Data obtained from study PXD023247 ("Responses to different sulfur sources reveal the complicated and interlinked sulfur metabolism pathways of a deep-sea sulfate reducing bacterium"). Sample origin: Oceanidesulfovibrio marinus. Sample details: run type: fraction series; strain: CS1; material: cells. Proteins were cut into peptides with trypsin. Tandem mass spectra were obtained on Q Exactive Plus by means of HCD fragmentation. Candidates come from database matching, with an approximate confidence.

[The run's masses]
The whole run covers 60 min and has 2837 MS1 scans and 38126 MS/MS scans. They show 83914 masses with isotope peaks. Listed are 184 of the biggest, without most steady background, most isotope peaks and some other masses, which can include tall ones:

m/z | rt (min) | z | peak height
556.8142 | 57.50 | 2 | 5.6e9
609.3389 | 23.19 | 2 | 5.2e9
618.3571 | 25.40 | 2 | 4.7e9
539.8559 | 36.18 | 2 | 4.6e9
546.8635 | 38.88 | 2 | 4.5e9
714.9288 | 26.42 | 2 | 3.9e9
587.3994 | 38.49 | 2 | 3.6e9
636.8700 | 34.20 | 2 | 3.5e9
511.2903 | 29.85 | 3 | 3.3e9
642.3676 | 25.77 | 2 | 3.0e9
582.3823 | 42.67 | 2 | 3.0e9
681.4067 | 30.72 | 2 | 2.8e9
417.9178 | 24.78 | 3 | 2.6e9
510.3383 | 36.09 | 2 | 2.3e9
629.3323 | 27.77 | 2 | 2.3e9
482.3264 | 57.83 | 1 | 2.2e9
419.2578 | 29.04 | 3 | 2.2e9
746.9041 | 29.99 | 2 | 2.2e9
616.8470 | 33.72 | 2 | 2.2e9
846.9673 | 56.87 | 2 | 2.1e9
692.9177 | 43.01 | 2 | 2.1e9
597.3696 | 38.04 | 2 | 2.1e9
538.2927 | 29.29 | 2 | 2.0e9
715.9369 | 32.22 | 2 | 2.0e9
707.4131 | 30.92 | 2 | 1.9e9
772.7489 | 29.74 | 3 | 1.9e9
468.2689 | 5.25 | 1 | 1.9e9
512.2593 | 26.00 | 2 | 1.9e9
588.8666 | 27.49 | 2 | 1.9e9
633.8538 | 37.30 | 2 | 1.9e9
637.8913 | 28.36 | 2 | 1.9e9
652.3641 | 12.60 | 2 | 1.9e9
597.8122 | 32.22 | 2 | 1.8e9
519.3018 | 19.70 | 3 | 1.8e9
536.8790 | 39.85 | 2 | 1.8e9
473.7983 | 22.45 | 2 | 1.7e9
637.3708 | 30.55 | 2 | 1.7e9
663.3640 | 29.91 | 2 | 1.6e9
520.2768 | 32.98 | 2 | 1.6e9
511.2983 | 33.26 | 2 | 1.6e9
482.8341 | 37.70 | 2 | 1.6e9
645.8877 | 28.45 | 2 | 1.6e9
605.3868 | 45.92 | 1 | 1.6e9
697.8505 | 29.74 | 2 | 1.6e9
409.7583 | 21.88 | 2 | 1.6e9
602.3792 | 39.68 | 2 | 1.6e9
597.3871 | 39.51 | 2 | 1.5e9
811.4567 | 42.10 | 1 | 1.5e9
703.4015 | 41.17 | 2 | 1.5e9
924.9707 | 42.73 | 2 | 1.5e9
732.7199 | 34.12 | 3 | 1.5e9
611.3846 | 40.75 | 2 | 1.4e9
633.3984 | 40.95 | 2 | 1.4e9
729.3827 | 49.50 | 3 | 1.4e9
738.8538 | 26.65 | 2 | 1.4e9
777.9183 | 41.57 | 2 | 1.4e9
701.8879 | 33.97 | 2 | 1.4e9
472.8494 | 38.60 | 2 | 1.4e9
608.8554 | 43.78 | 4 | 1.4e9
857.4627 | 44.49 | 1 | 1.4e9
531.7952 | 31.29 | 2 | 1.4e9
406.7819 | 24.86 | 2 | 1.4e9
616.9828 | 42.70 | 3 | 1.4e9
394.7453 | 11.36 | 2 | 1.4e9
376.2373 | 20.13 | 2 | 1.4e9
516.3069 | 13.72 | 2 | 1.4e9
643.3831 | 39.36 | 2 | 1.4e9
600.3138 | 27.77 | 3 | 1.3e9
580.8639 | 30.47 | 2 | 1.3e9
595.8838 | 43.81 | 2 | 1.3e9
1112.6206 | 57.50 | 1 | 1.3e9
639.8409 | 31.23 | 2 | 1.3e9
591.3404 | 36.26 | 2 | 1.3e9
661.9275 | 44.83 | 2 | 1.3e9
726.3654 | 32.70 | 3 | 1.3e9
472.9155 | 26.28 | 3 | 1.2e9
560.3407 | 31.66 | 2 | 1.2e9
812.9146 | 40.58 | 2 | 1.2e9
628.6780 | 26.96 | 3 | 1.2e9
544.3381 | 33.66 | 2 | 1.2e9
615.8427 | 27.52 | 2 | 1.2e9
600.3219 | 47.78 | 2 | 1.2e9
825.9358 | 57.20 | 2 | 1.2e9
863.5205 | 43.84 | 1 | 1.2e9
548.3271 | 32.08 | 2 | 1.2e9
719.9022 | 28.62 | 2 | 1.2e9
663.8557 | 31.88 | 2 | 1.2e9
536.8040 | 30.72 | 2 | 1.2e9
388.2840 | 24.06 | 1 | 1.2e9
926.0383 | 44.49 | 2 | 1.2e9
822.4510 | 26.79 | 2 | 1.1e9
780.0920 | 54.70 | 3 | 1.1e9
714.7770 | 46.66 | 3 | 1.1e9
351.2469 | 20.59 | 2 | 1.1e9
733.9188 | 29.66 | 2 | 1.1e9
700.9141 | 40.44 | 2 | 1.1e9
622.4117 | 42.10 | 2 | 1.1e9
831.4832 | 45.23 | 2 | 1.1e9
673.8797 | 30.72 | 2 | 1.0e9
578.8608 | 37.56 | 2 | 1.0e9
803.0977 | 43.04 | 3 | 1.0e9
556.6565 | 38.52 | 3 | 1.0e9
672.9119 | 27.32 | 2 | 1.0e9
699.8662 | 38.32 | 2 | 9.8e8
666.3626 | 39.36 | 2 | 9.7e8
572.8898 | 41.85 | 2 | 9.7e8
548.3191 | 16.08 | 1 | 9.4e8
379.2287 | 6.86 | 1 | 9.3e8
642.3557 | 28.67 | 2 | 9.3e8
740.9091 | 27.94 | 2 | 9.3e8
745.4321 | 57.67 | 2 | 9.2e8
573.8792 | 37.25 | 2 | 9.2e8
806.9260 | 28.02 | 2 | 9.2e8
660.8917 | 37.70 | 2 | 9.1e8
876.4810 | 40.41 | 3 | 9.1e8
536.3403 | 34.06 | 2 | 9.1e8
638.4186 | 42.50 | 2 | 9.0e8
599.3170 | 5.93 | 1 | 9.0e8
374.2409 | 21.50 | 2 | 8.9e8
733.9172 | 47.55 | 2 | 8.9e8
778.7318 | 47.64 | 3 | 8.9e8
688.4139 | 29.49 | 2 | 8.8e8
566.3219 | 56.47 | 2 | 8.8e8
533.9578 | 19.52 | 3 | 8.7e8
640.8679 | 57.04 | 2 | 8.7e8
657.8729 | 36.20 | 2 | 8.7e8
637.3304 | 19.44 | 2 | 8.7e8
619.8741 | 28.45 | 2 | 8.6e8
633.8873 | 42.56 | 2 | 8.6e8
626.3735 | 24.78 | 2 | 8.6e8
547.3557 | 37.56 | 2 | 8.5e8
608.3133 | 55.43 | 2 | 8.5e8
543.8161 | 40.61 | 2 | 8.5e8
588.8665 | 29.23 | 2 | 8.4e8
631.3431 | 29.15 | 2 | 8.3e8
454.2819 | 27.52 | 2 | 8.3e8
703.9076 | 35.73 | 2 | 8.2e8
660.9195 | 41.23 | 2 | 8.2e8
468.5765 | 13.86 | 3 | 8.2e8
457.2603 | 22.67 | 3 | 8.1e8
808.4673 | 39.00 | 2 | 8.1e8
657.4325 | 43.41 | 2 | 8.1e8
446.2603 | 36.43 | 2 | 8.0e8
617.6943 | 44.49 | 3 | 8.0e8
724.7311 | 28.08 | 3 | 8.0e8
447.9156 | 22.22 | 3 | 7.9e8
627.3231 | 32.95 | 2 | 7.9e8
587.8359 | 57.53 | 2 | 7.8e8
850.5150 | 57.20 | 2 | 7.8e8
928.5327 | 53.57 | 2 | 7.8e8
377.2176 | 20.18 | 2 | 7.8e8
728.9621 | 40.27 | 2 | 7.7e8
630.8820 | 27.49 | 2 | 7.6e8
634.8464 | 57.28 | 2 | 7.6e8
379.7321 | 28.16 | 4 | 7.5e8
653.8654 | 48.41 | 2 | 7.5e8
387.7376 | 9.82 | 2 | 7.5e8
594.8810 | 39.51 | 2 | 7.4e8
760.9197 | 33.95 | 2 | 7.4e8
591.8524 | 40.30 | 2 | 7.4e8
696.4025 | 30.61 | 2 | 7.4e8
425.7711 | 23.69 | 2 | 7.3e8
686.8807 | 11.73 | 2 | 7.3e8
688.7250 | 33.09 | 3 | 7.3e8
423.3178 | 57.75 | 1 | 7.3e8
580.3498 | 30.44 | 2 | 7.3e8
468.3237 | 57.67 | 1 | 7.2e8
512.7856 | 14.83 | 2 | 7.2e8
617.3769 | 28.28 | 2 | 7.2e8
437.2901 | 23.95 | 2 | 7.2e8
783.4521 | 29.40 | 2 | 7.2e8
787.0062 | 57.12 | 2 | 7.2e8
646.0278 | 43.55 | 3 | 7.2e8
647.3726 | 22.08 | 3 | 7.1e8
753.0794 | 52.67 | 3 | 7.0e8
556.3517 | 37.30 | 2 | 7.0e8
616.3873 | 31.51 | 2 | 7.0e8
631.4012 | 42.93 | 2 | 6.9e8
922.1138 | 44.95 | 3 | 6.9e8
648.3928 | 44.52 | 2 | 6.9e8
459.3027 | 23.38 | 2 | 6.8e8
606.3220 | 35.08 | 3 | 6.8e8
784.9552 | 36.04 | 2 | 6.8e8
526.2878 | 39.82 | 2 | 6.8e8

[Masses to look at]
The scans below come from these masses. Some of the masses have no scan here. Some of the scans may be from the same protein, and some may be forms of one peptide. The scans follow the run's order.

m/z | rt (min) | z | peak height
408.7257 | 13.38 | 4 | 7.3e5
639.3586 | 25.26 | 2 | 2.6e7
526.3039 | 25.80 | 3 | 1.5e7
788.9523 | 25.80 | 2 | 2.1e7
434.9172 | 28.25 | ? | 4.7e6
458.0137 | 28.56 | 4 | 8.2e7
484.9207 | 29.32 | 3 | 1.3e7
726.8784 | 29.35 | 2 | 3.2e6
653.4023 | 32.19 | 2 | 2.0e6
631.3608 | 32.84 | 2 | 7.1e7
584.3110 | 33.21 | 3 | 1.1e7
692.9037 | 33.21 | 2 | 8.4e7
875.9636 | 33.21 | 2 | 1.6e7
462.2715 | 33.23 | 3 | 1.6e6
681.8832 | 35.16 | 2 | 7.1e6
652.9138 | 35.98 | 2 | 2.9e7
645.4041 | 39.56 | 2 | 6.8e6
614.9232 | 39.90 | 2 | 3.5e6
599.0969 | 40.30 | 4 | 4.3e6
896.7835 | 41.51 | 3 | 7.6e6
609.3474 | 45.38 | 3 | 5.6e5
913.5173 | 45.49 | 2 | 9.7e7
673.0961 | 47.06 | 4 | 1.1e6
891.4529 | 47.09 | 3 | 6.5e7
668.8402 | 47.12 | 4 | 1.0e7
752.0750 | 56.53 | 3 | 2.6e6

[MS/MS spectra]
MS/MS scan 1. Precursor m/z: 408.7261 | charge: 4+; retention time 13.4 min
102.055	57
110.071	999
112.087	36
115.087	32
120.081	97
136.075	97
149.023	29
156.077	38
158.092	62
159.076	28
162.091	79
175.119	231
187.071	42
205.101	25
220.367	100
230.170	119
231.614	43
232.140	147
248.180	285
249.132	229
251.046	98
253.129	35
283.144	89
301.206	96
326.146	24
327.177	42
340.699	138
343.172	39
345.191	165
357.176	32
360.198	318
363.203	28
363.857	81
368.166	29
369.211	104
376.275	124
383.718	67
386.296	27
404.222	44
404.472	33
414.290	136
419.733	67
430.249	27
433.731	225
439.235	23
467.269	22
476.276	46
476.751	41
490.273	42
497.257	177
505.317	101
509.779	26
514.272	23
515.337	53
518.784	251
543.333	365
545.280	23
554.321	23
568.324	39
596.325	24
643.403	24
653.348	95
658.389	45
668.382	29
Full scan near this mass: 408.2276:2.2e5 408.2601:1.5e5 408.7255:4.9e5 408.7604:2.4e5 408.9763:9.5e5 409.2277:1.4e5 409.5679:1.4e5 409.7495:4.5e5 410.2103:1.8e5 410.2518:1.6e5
What each peak is: 110.071 (immonium H), 543.333 (b3), 360.198 (y3), 518.784 (b8²⁺), 175.119 (y1), 249.132 (y4²⁺), 433.731 (b6²⁺), 497.257 (y4), 232.140 (y2), 340.699 (b4²⁺), 414.290 (b2), 230.170 (cleaved tag), 369.211 (b5²⁺), 301.206 (b1), 653.348 (y6), 363.857 (y10³⁺), 383.718 (y7²⁺), 158.092 (y1-NH3), 102.055 (immonium E), 515.337 (a3), 404.222 (precursor-H2O⁴⁺), 490.273 (b7²⁺), 187.071 (int GE), 327.177 (y6²⁺), 476.751 (y9²⁺), 568.324 (b9²⁺), 343.172 (y3-NH3), 112.087 (immonium R-NH3), 404.472 (precursor-NH3⁴⁺), 357.176 (int GEIG), 159.076 (int GE-CO), 386.296 (a2), 509.779 (b8-H2O²⁺), 596.325 (y5), 439.235 (y8-H2O²⁺), 545.280 (y10²⁺)
Sequence: [+229.1629]-ALEHGEIGVHQGR - firm, 99%

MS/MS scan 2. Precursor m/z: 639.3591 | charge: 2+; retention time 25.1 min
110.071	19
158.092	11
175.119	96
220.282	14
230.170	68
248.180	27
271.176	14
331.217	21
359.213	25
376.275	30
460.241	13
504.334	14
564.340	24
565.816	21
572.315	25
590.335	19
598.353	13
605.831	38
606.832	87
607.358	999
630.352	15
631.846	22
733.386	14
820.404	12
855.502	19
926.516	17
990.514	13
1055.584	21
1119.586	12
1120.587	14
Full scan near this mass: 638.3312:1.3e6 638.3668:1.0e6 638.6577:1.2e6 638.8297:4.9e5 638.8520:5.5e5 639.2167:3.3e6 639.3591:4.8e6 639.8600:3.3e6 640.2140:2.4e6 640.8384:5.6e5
What each peak is: 607.358 (precursor-CH4SO²⁺), 175.119 (y1), 230.170 (cleaved tag), 359.213 (b1), 331.217 (a1), 855.502 (y8-CH4SO), 926.516 (b7-CH4SO), 630.352 (precursor-H2O²⁺), 271.176 (y2-NH3), 990.514 (b7), 820.404 (b5), 158.092 (y1-NH3)
Sequence: [+229.1629]-EM[+15.9949]LSNVAIR - good, 90%

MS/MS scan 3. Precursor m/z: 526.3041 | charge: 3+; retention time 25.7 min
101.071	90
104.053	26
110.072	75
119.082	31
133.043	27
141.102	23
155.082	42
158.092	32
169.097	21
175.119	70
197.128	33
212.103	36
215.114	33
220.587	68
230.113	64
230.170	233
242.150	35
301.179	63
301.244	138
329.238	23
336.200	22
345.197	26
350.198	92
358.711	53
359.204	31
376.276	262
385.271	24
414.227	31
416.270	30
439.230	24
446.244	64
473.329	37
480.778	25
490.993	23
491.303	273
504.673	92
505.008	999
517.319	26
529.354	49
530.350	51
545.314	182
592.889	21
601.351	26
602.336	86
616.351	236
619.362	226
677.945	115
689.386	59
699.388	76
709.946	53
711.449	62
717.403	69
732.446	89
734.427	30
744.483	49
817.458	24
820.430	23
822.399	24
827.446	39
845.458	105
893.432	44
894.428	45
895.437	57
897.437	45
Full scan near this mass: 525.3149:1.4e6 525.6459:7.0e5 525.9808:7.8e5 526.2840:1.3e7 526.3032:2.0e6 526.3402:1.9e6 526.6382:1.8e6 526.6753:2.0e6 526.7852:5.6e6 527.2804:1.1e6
What each peak is: 491.303 (y2), 376.276 (y1), 616.351 (b4), 230.170 (cleaved tag), 619.362 (y3), 545.314 (b3), 845.458 (b6), 101.071 (immonium Q), 732.446 (y4), 602.336 (y3-NH3), 699.388 (b5-H2O), 717.403 (b5), 446.244 (b2), 301.179 (y3-H2O²⁺), 827.446 (b6-H2O), 601.351 (y3-H2O), 345.197 (b1), 517.319 (a3), 817.458 (a6)
Sequence: [+229.1629]-DTVATQLQDK[+229.1629] - firm, 99%

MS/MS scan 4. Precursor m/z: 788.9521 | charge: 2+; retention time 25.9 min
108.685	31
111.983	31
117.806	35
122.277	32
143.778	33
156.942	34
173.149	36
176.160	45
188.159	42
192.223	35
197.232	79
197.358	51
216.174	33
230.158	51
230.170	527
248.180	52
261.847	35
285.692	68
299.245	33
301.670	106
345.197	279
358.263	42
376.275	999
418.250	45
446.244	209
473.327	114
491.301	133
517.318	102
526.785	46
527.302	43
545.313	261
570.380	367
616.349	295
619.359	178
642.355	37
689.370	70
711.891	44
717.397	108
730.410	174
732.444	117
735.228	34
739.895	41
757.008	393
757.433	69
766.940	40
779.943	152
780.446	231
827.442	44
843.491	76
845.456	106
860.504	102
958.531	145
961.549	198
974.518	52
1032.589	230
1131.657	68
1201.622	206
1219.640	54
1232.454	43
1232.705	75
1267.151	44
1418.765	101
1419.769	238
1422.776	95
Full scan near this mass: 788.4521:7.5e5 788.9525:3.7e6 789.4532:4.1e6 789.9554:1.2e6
The same neutral mass as scan 3, at another charge and at about the same time. The peaks in common include that scan's b3, b4, b5, b6, y1, y2, y3 and y4.
What each peak is: 376.275 (y1), 230.170 (cleaved tag), 616.349 (b4), 345.197 (b1), 545.313 (b3), 780.446 (precursor-H2O²⁺+i), 1032.589 (y7), 446.244 (b2), 1201.622 (b9), 961.549 (y6), 619.359 (y3), 779.943 (precursor-H2O²⁺), 958.531 (b7), 491.301 (y2), 732.444 (y4), 717.397 (b5), 845.456 (b6), 860.504 (y5), 517.318 (a3), 1232.705 (y9), 1131.657 (y8), 418.250 (a2), 827.442 (b6-H2O), 527.302 (b3-H2O), 358.263 (y1-H2O)
Sequence: [+229.1629]-DTVATQLQDK[+229.1629] - firm, 99%

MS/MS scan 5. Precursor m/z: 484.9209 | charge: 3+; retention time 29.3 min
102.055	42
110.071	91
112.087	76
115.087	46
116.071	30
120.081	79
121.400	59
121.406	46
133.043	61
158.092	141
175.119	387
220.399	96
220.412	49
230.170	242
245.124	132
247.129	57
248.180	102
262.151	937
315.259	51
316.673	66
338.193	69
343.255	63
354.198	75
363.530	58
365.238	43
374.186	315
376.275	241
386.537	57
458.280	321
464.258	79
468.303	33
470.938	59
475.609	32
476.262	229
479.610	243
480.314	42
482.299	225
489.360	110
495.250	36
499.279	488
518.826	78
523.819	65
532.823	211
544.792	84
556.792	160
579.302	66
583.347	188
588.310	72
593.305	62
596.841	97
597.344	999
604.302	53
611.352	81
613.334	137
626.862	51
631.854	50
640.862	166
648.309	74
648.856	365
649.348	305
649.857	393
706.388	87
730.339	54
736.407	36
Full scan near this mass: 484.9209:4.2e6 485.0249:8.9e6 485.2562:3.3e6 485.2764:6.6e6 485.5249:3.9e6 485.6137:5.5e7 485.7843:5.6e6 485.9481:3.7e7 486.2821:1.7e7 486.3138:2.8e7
What each peak is: 175.119 (y1), 374.186 (b4²⁺), 230.170 (cleaved tag), 158.092 (y1-NH3), 706.388 (y6), 120.081 (immonium F), 464.258 (y4), 112.087 (immonium R-NH3), 316.673 (b3²⁺), 593.305 (y5), 730.339 (b4-NH3), 604.302 (b8²⁺), 102.055 (immonium E), 495.250 (b6²⁺)
Sequence: [+229.1629]-MRDDLEAFAR - good, 85% / another sequence or form - speculative, 15%

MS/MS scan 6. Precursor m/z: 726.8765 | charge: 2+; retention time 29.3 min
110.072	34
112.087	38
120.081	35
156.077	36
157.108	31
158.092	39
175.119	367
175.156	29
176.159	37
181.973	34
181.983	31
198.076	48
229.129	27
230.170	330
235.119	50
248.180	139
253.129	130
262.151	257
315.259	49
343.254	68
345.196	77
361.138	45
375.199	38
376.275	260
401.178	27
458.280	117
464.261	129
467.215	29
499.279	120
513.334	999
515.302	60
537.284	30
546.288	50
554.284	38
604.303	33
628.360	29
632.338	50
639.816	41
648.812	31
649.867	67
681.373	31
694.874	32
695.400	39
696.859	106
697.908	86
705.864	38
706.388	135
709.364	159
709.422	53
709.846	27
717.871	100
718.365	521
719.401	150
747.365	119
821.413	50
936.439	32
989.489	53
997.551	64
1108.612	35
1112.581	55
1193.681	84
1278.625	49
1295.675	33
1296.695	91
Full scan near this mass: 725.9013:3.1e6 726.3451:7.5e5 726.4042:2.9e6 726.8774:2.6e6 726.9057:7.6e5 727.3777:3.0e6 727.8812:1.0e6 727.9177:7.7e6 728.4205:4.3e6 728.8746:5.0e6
Same neutral mass as scan 5, in a different charge state and at about the same time. Recurring here: that scan's b8²⁺, y1, y4 and y6.
What each peak is: 718.365 (precursor-NH3²⁺), 175.119 (y1), 230.170 (cleaved tag), 706.388 (y6), 464.261 (y4), 747.365 (b4), 717.871 (precursor-H2O²⁺), 989.489 (b6), 821.413 (y7), 632.338 (b3), 1278.625 (b9), 639.816 (b9²⁺), 158.092 (y1-NH3), 112.087 (immonium R-NH3), 120.081 (immonium F), 604.303 (b8²⁺), 936.439 (y8), 157.108 (y1-H2O), 229.129 (y2-NH3)
Sequence: [+229.1629]-MRDDLEAFAR - firm, 99%

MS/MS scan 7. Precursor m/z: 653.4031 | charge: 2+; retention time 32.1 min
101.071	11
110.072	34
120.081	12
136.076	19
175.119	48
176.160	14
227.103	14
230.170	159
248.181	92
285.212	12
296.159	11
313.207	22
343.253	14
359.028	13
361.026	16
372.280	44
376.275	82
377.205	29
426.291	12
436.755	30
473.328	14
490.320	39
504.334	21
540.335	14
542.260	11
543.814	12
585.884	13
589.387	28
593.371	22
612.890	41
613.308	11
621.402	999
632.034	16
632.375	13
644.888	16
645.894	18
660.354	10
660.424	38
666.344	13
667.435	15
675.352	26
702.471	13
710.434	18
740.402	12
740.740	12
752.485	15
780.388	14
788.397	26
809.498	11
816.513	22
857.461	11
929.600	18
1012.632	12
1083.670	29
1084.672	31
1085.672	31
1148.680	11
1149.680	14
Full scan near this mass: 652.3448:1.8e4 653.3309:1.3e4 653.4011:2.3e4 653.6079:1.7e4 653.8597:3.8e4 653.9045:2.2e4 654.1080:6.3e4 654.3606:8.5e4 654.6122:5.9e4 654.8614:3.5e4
What each peak is: 621.402 (precursor-CH4SO²⁺), 230.170 (cleaved tag), 376.275 (y1), 490.320 (y2), 377.205 (b1), 589.387 (y3), 816.513 (y5), 929.600 (y6), 644.888 (precursor-NH3²⁺), 752.485 (b5-CH4SO), 540.335 (b3-CH4SO), 702.471 (y4), 426.291 (b2-CH4SO)
Sequence: [+229.1629]-M[+15.9949]INLVNK[+229.1629] - good, 90%

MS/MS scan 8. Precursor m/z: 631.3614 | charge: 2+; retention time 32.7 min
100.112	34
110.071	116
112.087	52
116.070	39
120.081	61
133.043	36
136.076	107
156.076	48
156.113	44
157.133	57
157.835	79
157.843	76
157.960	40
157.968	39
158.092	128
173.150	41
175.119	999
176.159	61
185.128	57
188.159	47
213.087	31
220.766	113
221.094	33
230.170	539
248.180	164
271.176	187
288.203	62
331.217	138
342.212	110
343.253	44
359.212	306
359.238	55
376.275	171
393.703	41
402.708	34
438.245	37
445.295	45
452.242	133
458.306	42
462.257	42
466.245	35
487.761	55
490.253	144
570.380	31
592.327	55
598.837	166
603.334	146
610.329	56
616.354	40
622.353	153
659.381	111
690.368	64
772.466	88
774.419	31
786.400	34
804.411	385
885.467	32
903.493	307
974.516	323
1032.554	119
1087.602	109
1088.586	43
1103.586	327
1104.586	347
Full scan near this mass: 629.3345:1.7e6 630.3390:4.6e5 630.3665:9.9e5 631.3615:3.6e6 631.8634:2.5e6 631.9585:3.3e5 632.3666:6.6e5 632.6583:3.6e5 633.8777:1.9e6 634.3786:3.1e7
Compared with scan 2, the neutral mass is about 16.00 Da lighter. Shared peaks include scan 2's b1 and y1. Moved by the same mass: scan 2's b5 to 804.411, b7 to 974.516.
What each peak is: 175.119 (y1), 230.170 (cleaved tag), 804.411 (b5), 974.516 (b7), 359.212 (b1), 271.176 (y2-NH3), 622.353 (precursor-H2O²⁺), 603.334 (b3), 490.253 (b2), 331.217 (a1), 158.092 (y1-NH3), 659.381 (y6), 342.212 (y3-NH3), 1087.602 (b8), 772.466 (y7), 690.368 (b4), 288.203 (y2), 185.128 (int AI), 157.133 (int AI-CO), 359.238 (y3), 112.087 (immonium R-NH3), 458.306 (y4), 462.257 (a2), 786.400 (b5-H2O), 885.467 (b6-H2O)
Sequence: [+229.1629]-EMLSNVAIR - firm, 99%

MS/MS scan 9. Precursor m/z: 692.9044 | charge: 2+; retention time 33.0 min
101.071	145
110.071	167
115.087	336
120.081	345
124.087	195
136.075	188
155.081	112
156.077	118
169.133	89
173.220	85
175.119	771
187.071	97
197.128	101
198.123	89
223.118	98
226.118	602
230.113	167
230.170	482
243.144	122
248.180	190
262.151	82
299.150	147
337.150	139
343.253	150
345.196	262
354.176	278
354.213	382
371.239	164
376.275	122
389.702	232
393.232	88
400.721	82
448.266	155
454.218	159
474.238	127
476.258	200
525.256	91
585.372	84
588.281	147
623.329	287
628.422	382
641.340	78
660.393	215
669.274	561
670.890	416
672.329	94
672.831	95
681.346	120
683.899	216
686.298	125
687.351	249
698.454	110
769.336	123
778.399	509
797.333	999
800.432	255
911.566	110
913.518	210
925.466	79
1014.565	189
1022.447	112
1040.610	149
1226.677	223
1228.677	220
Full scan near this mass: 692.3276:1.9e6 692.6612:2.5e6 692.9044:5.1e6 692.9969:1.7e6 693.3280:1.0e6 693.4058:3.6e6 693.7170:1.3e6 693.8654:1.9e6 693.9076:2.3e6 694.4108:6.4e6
What each peak is: 175.119 (y1), 230.170 (cleaved tag), 354.213 (y3-NH3), 345.196 (b1), 800.432 (b5), 687.351 (b4), 683.899 (precursor-H2O²⁺), 913.518 (b6), 1014.565 (b7), 371.239 (y3), 1040.610 (y9), 588.281 (b3), 474.238 (b2), 698.454 (y6), 911.566 (y8), 585.372 (y5)
Sequence: [+229.1629]-DENVILTPVR - firm, 99%

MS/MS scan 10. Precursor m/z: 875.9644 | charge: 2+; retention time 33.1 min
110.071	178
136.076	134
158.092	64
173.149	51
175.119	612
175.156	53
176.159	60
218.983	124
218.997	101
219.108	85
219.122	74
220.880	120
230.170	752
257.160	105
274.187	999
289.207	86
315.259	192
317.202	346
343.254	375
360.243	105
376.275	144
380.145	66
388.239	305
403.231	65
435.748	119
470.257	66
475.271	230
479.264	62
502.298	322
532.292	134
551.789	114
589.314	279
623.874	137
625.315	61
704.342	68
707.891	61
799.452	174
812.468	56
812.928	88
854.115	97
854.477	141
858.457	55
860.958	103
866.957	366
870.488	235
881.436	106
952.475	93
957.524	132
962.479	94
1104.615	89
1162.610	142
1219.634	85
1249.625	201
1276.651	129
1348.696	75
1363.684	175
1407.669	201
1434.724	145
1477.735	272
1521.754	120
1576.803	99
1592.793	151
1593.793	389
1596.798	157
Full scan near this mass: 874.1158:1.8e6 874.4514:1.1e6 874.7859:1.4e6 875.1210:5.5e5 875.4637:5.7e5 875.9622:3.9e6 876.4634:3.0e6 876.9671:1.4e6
What each peak is: 274.187 (y2), 230.170 (cleaved tag), 175.119 (y1), 866.957 (precursor-H2O²⁺), 317.202 (b1), 502.298 (y4), 388.239 (b2), 589.314 (b5), 1477.735 (b13), 870.488 (b8), 475.271 (b3), 1249.625 (b11), 1363.684 (y13), 799.452 (b7), 1434.724 (y14), 1162.610 (y10), 136.076 (immonium Y), 532.292 (b4), 957.524 (b9), 1276.651 (y12), 881.436 (y7), 257.160 (y2-NH3), 360.243 (a2), 1576.803 (b14), 952.475 (y8), 289.207 (a1), 1219.634 (y11), 1348.696 (b12), 380.145 (int SYE), 403.231 (y3), 158.092 (y1-NH3)
Sequence: [+229.1629]-SASGGPLASYEVEVR - firm, 99%

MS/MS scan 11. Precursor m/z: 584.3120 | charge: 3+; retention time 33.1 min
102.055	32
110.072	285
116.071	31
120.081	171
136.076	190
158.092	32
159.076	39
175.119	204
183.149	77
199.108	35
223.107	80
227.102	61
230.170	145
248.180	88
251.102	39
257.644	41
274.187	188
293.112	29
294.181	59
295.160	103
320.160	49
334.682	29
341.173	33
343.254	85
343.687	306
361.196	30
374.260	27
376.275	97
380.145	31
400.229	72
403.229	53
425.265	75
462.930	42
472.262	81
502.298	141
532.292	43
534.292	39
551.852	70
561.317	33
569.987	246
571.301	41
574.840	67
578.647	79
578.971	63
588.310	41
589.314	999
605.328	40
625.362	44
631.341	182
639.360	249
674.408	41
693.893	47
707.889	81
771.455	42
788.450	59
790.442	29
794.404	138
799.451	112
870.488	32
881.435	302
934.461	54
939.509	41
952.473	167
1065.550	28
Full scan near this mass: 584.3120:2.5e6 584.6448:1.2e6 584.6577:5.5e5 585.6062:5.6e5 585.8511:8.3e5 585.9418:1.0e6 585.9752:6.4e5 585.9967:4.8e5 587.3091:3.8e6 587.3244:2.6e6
The same neutral mass as scan 10, at another charge and at about the same time. Recurring here: that scan's b7, b8, y1, y2, y3, y4, y7 and y8.
What each peak is: 589.314 (b5), 881.435 (y7), 175.119 (y1), 136.076 (immonium Y), 274.187 (y2), 631.341 (y5), 952.473 (y8), 230.170 (cleaved tag), 502.298 (y4), 794.404 (y6), 799.451 (b7), 223.107 (int SY-CO), 934.461 (y8-H2O), 403.229 (y3), 532.292 (b4), 771.455 (a7), 571.301 (b5-H2O), 939.509 (b9-H2O), 251.102 (int SY), 159.076 (int AS), 561.317 (a5), 102.055 (immonium E), 158.092 (y1-NH3), 870.488 (b8), 380.145 (int SYE), 293.112 (int YE), 1065.550 (y9)
Sequence: [+229.1629]-SASGGPLASYEVEVR - firm, 99%

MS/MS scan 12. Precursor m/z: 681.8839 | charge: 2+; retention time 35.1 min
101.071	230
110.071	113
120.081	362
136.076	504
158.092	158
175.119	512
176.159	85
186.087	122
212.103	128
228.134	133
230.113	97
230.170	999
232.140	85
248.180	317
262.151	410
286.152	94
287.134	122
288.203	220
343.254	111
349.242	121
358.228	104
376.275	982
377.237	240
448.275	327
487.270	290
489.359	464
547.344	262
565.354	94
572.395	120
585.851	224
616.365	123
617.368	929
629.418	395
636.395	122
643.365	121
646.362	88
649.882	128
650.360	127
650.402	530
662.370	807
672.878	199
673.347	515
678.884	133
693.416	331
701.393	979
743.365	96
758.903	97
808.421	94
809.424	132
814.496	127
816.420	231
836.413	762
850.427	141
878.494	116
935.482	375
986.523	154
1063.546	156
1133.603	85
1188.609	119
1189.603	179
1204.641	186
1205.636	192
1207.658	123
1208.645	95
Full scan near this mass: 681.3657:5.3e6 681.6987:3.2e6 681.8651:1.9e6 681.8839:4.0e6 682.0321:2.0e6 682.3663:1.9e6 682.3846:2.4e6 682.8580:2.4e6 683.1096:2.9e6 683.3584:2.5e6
What each peak is: 230.170 (cleaved tag), 701.393 (y7), 662.370 (b4), 175.119 (y1), 120.081 (immonium F), 448.275 (b2), 547.344 (b3), 377.237 (b1), 816.420 (y8), 672.878 (precursor-H2O²⁺), 158.092 (y1-NH3), 986.523 (y10), 349.242 (a1), 286.152 (y3-NH3), 232.140 (y2)
Sequence: [+229.1629]-FAVN[+0.9840]TSPLAGR - firm, 99%

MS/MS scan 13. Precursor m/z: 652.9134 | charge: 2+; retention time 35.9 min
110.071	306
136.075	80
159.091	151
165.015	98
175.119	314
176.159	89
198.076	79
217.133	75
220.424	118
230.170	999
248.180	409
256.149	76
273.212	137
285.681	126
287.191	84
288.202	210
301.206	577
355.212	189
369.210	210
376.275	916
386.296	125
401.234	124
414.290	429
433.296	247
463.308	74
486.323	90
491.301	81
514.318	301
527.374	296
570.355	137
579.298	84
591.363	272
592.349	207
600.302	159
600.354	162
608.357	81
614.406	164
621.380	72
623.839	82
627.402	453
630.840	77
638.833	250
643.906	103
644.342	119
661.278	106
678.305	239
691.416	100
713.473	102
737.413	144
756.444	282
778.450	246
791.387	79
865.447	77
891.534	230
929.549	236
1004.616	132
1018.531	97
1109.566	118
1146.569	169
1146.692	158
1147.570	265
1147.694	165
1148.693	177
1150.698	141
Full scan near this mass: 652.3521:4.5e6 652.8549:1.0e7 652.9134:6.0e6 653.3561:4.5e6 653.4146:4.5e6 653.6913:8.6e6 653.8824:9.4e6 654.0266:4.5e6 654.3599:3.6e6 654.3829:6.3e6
What each peak is: 230.170 (cleaved tag), 376.275 (y1), 301.206 (b1), 414.290 (b2), 527.374 (b3), 778.450 (y5), 929.549 (b7), 891.534 (y6), 592.349 (y3), 614.406 (b4), 273.212 (a1), 1004.616 (y7), 386.296 (a2), 643.906 (precursor-H2O²⁺), 713.473 (b5), 691.416 (y4), 491.301 (y2)
Sequence: [+229.1629]-AILSVTDK[+229.1629] - firm, 99%
Probably co-isolated: [+229.1629]-EQLHIPFDESASK[+229.1629] (3+, m/z 653.69): 463.308 (y2), 600.354 (b3), 621.380 (y4), 737.413 (b4), 865.447 (y6), 1109.566 (y8)

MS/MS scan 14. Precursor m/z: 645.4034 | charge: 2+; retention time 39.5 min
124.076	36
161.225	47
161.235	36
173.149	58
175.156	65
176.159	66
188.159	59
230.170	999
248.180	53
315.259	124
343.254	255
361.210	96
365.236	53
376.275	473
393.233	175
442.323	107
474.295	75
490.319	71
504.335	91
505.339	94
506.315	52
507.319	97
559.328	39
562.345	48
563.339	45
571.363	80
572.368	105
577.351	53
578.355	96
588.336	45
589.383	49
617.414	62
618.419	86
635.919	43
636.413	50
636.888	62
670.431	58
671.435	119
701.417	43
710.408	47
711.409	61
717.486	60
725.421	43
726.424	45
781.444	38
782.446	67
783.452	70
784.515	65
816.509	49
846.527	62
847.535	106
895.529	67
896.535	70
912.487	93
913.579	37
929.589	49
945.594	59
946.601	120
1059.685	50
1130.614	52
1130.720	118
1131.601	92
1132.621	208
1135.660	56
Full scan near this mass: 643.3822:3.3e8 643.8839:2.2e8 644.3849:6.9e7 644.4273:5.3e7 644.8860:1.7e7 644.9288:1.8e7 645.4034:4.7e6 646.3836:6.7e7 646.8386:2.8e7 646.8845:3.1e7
Relative to scan 7, this peptide measures about 16.00 Da lighter. Shared peaks include scan 7's y1, y2, y3, y5 and y6. Shifted by that mass: that scan's b1 to 361.210.
What each peak is: 230.170 (cleaved tag), 376.275 (y1), 572.368 (y3-NH3), 361.210 (b1), 474.295 (b2), 490.319 (y2), 783.452 (b5-NH3), 896.535 (b6-H2O), 636.888 (precursor-NH3²⁺), 816.509 (y5), 929.589 (y6), 589.383 (y3), 588.336 (b3), 701.417 (b4)
Sequence: [+229.1629]-MINLVNK[+229.1629] - firm, 99%

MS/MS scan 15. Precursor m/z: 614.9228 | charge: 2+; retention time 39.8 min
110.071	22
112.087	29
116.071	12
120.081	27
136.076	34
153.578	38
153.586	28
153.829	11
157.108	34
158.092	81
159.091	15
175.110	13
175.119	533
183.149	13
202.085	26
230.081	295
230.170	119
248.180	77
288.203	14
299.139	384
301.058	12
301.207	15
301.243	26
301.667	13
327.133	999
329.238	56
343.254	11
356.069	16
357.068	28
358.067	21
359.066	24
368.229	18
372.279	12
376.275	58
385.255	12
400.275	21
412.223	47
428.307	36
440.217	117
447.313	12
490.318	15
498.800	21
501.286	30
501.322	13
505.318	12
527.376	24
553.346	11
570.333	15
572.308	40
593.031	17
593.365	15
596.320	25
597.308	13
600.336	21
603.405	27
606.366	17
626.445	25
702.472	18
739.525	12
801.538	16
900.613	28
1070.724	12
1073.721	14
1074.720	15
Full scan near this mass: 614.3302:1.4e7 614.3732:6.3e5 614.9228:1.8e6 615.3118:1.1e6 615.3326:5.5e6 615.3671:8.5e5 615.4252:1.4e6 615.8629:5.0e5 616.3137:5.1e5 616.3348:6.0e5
What each peak is: 230.170 (cleaved tag), 376.275 (y1), 329.238 (b1), 428.307 (b2), 900.613 (y6), 603.405 (y3), 301.243 (a1), 626.445 (b4), 527.376 (b3), 702.472 (y4), 801.538 (y5), 490.318 (y2), 739.525 (b5)
Sequence: [+229.1629]-VVVVLNK[+229.1629] - tentative, 45% / [+229.1629]-VVVVINK[+229.1629] - tentative, 45%
Mass alone cannot separate the I and L versions.

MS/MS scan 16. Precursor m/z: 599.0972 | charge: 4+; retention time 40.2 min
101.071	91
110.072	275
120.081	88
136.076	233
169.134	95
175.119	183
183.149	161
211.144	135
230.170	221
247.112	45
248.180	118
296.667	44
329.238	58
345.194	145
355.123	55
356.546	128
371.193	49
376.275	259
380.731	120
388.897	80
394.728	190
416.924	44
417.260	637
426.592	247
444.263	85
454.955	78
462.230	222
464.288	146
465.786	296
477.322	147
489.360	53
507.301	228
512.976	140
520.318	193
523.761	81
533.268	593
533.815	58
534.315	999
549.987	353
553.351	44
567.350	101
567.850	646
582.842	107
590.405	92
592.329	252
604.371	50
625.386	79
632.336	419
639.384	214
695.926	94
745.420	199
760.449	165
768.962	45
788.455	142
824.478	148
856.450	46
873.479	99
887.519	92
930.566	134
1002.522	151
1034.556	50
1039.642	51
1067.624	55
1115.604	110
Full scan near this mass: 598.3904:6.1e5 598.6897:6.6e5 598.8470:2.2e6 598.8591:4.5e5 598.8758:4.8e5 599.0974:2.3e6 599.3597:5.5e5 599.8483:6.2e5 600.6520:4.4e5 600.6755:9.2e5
What each peak is: -
Sequence: unidentified

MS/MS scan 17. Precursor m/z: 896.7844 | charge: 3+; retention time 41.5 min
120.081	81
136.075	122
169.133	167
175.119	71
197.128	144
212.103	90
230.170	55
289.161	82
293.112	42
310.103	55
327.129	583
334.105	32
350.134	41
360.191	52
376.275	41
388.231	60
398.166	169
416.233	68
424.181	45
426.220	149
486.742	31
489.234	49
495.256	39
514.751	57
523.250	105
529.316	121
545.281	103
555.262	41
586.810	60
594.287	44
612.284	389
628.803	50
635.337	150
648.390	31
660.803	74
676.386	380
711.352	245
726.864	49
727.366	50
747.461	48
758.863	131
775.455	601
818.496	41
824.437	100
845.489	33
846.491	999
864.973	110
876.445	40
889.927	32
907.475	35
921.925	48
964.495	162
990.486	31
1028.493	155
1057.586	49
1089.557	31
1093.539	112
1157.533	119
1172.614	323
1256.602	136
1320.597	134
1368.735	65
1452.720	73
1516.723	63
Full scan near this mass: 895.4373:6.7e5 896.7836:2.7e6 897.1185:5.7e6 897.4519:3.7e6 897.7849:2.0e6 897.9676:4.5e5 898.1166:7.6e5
What each peak is: 846.491 (b6), 775.455 (b5), 327.129 (int PND), 612.284 (y5), 676.386 (b4), 1172.614 (b9), 711.352 (y6), 398.166 (int APND), 169.133 (int PV-CO), 964.495 (y9-CH4SO), 1028.493 (y9), 426.220 (y3), 197.128 (int PV), 1256.602 (y11-CH4SO), 1320.597 (y11), 758.863 (y13²⁺), 136.075 (immonium Y), 529.316 (b3), 1157.533 (y10), 1093.539 (y10-CH4SO), 523.250 (int PNDPV), 824.437 (y7), 212.103 (int PN), 289.161 (y2), 120.081 (immonium F), 660.803 (y11²⁺), 1452.720 (y13-CH4SO), 175.119 (y1), 416.233 (b2), 1368.735 (b11), 1516.723 (y13), 514.751 (y9²⁺), 230.170 (cleaved tag), 360.191 (int PVY), 628.803 (y11-CH4SO²⁺), 727.366 (y13-CH4SO²⁺+i), 489.234 (int PVYE), 726.864 (y13-CH4SO²⁺), 1057.586 (b8), 747.461 (a5), 921.925 (y16²⁺), 424.181 (int PNDP), 293.112 (int YE), 818.496 (a6), 350.134 (int YEG), 555.262 (y4), 907.475 (y8-CH4SO), 334.105 (int EGM[+15.9949]), 889.927 (y16-CH4SO²⁺), 648.390 (a4)
Sequence: [+229.1629]-GELFVAPNDPVYEGM[+15.9949]IVGEHNR - firm, 99%

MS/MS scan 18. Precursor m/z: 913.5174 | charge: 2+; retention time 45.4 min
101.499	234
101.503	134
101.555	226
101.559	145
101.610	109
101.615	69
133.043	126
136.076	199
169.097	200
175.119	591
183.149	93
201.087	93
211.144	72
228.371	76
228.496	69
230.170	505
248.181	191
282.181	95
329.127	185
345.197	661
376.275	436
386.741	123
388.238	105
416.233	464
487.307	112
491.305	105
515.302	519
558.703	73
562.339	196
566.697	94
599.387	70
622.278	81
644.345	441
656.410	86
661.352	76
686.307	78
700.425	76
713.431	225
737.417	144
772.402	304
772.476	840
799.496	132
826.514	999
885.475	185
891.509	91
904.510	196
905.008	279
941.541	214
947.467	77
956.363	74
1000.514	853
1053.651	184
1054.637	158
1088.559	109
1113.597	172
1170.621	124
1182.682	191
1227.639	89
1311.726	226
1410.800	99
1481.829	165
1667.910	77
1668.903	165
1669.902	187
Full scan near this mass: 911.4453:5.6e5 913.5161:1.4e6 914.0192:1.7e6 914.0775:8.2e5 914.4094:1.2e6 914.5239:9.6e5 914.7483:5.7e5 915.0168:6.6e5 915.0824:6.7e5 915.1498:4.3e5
What each peak is: 826.514 (y8), 1000.514 (b7), 345.197 (b1), 175.119 (y1), 515.302 (b3), 230.170 (cleaved tag), 416.233 (b2), 644.345 (b4), 772.402 (b5), 905.008 (precursor-NH3²⁺), 1311.726 (y12), 713.431 (y7), 941.541 (y9), 904.510 (precursor-H2O²⁺), 1182.682 (y11), 1113.597 (b8), 1481.829 (y14), 1170.621 (b9), 487.307 (a3), 388.238 (a2), 1410.800 (y13), 1227.639 (b10), 656.410 (y6), 599.387 (y5)
Sequence: [+229.1629]-DAVEQIDIGGPTLLR - firm, 99%

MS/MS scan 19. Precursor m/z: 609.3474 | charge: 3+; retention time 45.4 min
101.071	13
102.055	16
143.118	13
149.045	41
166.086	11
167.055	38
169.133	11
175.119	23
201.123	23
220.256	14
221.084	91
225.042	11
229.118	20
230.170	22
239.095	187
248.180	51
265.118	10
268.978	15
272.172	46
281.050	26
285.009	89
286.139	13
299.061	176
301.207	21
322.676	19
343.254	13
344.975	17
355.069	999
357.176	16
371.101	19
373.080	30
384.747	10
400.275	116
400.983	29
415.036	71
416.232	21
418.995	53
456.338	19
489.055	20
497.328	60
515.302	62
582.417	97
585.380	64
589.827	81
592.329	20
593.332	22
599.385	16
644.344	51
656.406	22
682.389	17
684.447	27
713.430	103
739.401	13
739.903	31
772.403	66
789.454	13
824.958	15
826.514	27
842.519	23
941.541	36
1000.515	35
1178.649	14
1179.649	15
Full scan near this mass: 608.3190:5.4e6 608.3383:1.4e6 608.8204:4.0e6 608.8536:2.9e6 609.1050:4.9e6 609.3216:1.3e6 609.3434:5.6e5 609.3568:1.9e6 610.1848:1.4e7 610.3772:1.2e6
Same neutral mass as scan 18, in a different charge state and at about the same time. Recurring here: scan 18's b5, b7, y1, y5, y6, y7, y8 and y9.
What each peak is: 713.430 (y7), 772.403 (b5), 515.302 (b3), 644.344 (b4), 941.541 (y9), 1000.515 (b7), 826.514 (y8), 175.119 (y1), 230.170 (cleaved tag), 656.406 (y6), 416.232 (b2), 102.055 (immonium E), 599.385 (y5), 101.071 (immonium Q)
Sequence: [+229.1629]-DAVEQIDIGGPTLLR - good, 90%

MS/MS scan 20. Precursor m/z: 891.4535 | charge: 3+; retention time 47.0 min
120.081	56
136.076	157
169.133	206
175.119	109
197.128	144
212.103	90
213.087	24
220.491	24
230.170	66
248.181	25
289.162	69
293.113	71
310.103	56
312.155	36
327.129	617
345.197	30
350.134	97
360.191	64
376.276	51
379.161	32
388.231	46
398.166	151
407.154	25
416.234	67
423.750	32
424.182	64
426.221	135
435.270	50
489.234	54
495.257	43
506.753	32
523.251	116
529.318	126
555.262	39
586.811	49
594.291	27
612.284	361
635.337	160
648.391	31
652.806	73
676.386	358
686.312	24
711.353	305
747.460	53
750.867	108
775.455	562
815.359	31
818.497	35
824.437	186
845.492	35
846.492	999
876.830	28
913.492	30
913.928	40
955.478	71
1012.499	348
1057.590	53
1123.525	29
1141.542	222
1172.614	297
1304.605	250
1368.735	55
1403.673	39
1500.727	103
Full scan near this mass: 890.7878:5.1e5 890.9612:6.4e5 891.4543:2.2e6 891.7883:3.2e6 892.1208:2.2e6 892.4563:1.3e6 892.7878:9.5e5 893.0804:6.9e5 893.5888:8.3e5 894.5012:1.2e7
Relative to scan 17, this peptide measures about 15.99 Da lighter. The peaks in common include that scan's b11, y1, y2, y3, y4, y5, y6 and y7. Moved by the same mass, divided by the ion's charge: scan 17's y9 to 1012.499, y9²⁺ to 506.753, y10 to 1141.542, y11 to 1304.605, y11²⁺ to 652.806.
What each peak is: 846.492 (b6), 327.129 (int PND), 775.455 (b5), 612.284 (y5), 676.386 (b4), 1012.499 (y9), 711.353 (y6), 1172.614 (b9), 1304.605 (y11), 1141.542 (y10), 169.133 (int PV-CO), 824.437 (y7), 136.076 (immonium Y), 398.166 (int APND), 197.128 (int PV), 426.221 (y3), 529.318 (b3), 523.251 (int PNDPV), 175.119 (y1), 750.867 (y13²⁺), 1500.727 (y13), 350.134 (int YEG), 212.103 (int PN), 652.806 (y11²⁺), 955.478 (y8), 293.113 (int YE), 289.162 (y2), 416.234 (b2), 230.170 (cleaved tag), 424.182 (int PNDP), 360.191 (int PVY), 120.081 (immonium F), 1368.735 (b11), 489.234 (int PVYE), 747.460 (a5), 1057.590 (b8), 913.928 (y16²⁺), 555.262 (y4), 1403.673 (y12), 312.155 (int DPV), 818.497 (a6), 506.753 (y9²⁺), 648.391 (a4), 1123.525 (y10-H2O), 213.087 (int DP), 686.312 (int PNDPVY)
Sequence: [+229.1629]-GELFVAPNDPVYEGMIVGEHNR - firm, 99%

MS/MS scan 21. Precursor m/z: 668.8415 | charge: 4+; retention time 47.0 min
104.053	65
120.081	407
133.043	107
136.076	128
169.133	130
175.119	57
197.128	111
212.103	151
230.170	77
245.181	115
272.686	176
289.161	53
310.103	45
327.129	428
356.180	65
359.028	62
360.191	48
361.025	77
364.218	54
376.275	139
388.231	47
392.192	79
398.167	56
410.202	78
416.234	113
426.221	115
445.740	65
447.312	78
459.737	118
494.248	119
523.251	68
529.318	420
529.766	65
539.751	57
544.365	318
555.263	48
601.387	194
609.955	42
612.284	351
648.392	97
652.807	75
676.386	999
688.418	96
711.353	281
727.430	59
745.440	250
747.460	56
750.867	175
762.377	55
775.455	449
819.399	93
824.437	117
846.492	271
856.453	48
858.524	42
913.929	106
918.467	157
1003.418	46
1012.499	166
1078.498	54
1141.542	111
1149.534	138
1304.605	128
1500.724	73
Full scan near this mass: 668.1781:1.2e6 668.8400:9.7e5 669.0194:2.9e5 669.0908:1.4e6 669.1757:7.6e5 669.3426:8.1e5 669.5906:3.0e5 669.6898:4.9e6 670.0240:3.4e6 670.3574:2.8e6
Same neutral mass as scan 20, at another charge and at about the same time. The peaks in common include that scan's y7, y9, y10, y11, y11²⁺, y13, y13²⁺ and y16²⁺.
What each peak is: 676.386 (b4), 775.455 (b5), 327.129 (int PND), 529.318 (b3), 120.081 (immonium F), 612.284 (y5), 711.353 (y6), 846.492 (b6), 750.867 (y13²⁺), 1012.499 (y9), 212.103 (int PN), 169.133 (int PV-CO), 1304.605 (y11), 136.076 (immonium Y), 824.437 (y7), 426.221 (y3), 416.234 (b2), 197.128 (int PV), 1141.542 (y10), 913.929 (y16²⁺), 648.392 (a4), 230.170 (cleaved tag), 652.807 (y11²⁺), 1500.724 (y13), 523.251 (int PNDPV), 104.053 (immonium M), 356.180 (y6²⁺), 175.119 (y1), 398.167 (int APND), 747.460 (a5), 289.161 (y2), 360.191 (int PVY), 555.263 (y4)
Sequence: [+229.1629]-GELFVAPNDPVYEGMIVGEHNR - firm, 99%

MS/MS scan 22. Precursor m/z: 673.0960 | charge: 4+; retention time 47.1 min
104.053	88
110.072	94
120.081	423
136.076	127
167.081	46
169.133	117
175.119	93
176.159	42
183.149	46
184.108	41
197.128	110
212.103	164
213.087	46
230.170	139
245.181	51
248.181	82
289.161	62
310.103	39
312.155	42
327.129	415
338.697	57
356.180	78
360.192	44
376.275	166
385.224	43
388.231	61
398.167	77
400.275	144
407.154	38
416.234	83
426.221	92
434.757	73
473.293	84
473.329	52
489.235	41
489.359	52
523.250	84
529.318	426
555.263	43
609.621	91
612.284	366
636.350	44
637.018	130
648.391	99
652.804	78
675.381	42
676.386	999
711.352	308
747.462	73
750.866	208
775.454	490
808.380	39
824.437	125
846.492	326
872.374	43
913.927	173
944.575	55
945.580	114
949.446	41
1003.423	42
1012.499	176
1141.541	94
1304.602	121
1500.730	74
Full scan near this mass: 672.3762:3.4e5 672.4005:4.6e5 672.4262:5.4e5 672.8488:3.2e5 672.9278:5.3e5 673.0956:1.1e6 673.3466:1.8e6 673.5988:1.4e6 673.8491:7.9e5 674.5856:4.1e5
What each peak is: 676.386 (b4), 775.454 (b5), 529.318 (b3), 120.081 (immonium F), 327.129 (int NDP), 612.284 (y5), 846.492 (b6), 711.352 (y6), 750.866 (y13²⁺), 1012.499 (y9), 230.170 (cleaved tag), 136.076 (immonium Y), 824.437 (y7), 1304.602 (y11), 169.133 (int PV-CO), 197.128 (int PV), 648.391 (a4), 110.072 (immonium H), 1141.541 (y10), 175.119 (y1), 426.221 (y3), 104.053 (immonium M), 416.234 (b2), 356.180 (y6²⁺), 652.804 (y11²⁺), 1500.730 (y13), 747.462 (a5), 289.161 (y2), 213.087 (int DP), 360.192 (int PVY), 555.263 (y4), 312.155 (int DPV), 489.235 (int PVYE), 808.380 (y14²⁺)
Sequence: [+229.1629]-GELFVAP[+15.9949]NDPVYEGMIVGEHNR with an M+1 precursor - good, 90%

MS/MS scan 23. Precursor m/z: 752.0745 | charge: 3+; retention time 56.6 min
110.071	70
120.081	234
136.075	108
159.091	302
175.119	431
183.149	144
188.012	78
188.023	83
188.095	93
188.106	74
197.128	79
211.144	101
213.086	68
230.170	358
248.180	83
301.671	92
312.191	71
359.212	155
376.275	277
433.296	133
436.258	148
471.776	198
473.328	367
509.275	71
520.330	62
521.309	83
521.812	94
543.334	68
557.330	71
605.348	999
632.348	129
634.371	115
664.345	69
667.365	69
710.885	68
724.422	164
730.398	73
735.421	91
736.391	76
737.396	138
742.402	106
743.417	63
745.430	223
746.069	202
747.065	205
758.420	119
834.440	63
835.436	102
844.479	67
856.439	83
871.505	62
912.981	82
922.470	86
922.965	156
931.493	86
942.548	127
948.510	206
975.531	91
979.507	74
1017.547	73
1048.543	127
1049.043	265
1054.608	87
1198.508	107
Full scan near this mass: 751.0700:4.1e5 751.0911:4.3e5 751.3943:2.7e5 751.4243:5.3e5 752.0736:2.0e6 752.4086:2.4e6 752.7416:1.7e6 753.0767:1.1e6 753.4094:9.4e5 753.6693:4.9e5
What each peak is: -
Sequence: unidentified

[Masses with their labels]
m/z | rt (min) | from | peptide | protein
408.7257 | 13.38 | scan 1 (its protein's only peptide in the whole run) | [+229.1629]-ALEHGEIGVHQGR | nusB (rests on one peptide)
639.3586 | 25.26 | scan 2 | [+229.1629]-EM[+15.9949]LSNVAIR | typA
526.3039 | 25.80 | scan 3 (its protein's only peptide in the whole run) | [+229.1629]-DTVATQLQDK[+229.1629] | HAMP domain-containing protein (A0ABX6NGQ5) (rests on one peptide)
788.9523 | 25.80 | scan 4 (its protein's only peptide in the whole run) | [+229.1629]-DTVATQLQDK[+229.1629] | HAMP domain-containing protein (A0ABX6NGQ5) (rests on one peptide)
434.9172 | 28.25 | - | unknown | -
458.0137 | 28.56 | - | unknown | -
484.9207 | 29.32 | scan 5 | [+229.1629]-MRDDLEAFAR | PaaI family thioesterase (A0ABX6NEY3)
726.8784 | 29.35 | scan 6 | [+229.1629]-MRDDLEAFAR | PaaI family thioesterase (A0ABX6NEY3)
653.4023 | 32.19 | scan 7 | [+229.1629]-M[+15.9949]INLVNK[+229.1629] | typA
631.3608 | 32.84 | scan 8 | [+229.1629]-EMLSNVAIR | typA
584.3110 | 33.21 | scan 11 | [+229.1629]-SASGGPLASYEVEVR | PaaI family thioesterase (A0ABX6NEY3)
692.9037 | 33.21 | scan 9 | [+229.1629]-DENVILTPVR | typA
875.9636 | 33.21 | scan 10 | [+229.1629]-SASGGPLASYEVEVR | PaaI family thioesterase (A0ABX6NEY3)
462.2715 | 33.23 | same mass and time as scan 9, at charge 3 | [+229.1629]-DENVILTPVR | typA
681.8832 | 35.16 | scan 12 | [+229.1629]-FAVN[+0.9840]TSPLAGR | typA
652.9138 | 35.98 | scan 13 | [+229.1629]-AILSVTDK[+229.1629] | IMP cyclohydrolase (A0A6P1Z9S0)
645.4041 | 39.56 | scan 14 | [+229.1629]-MINLVNK[+229.1629] | typA
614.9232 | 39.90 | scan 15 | [+229.1629]-VVVVLNK[+229.1629] (I or L uncertain) | typA
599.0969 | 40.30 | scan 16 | unknown | -
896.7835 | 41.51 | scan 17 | [+229.1629]-GELFVAPNDPVYEGM[+15.9949]IVGEHNR | typA
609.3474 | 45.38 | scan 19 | [+229.1629]-DAVEQIDIGGPTLLR | IMP cyclohydrolase (A0A6P1Z9S0)
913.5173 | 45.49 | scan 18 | [+229.1629]-DAVEQIDIGGPTLLR | IMP cyclohydrolase (A0A6P1Z9S0)
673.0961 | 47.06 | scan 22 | [+229.1629]-GELFVAP[+15.9949]NDPVYEGMIVGEHNR with an M+1 precursor | typA
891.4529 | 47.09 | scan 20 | [+229.1629]-GELFVAPNDPVYEGMIVGEHNR | typA
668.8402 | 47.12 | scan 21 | [+229.1629]-GELFVAPNDPVYEGMIVGEHNR | typA
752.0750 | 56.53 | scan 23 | unknown | -

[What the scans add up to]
- Scans 2, 7, 8, 9, 12, 14, 15, 17, 20, 21 and 22: 6 peptides of Large ribosomal subunit assembly factor BipA (typA, A0A6P1ZH34). These scans cover residues 124-130, 311-321, 338-346, 426-432, 507-528 and 551-560 of its 609 residues.
- Scans 5, 6, 10 and 11: 2 peptides of PaaI family thioesterase (E8L03_05145, A0ABX6NEY3). These scans cover residues 11-20 and 109-123 of its 144 residues.
- Scans 13, 18 and 19: 2 peptides of IMP cyclohydrolase (DQK91_21575, A0A6P1Z9S0). These scans cover residues 9-16 and 121-135 of its 198 residues.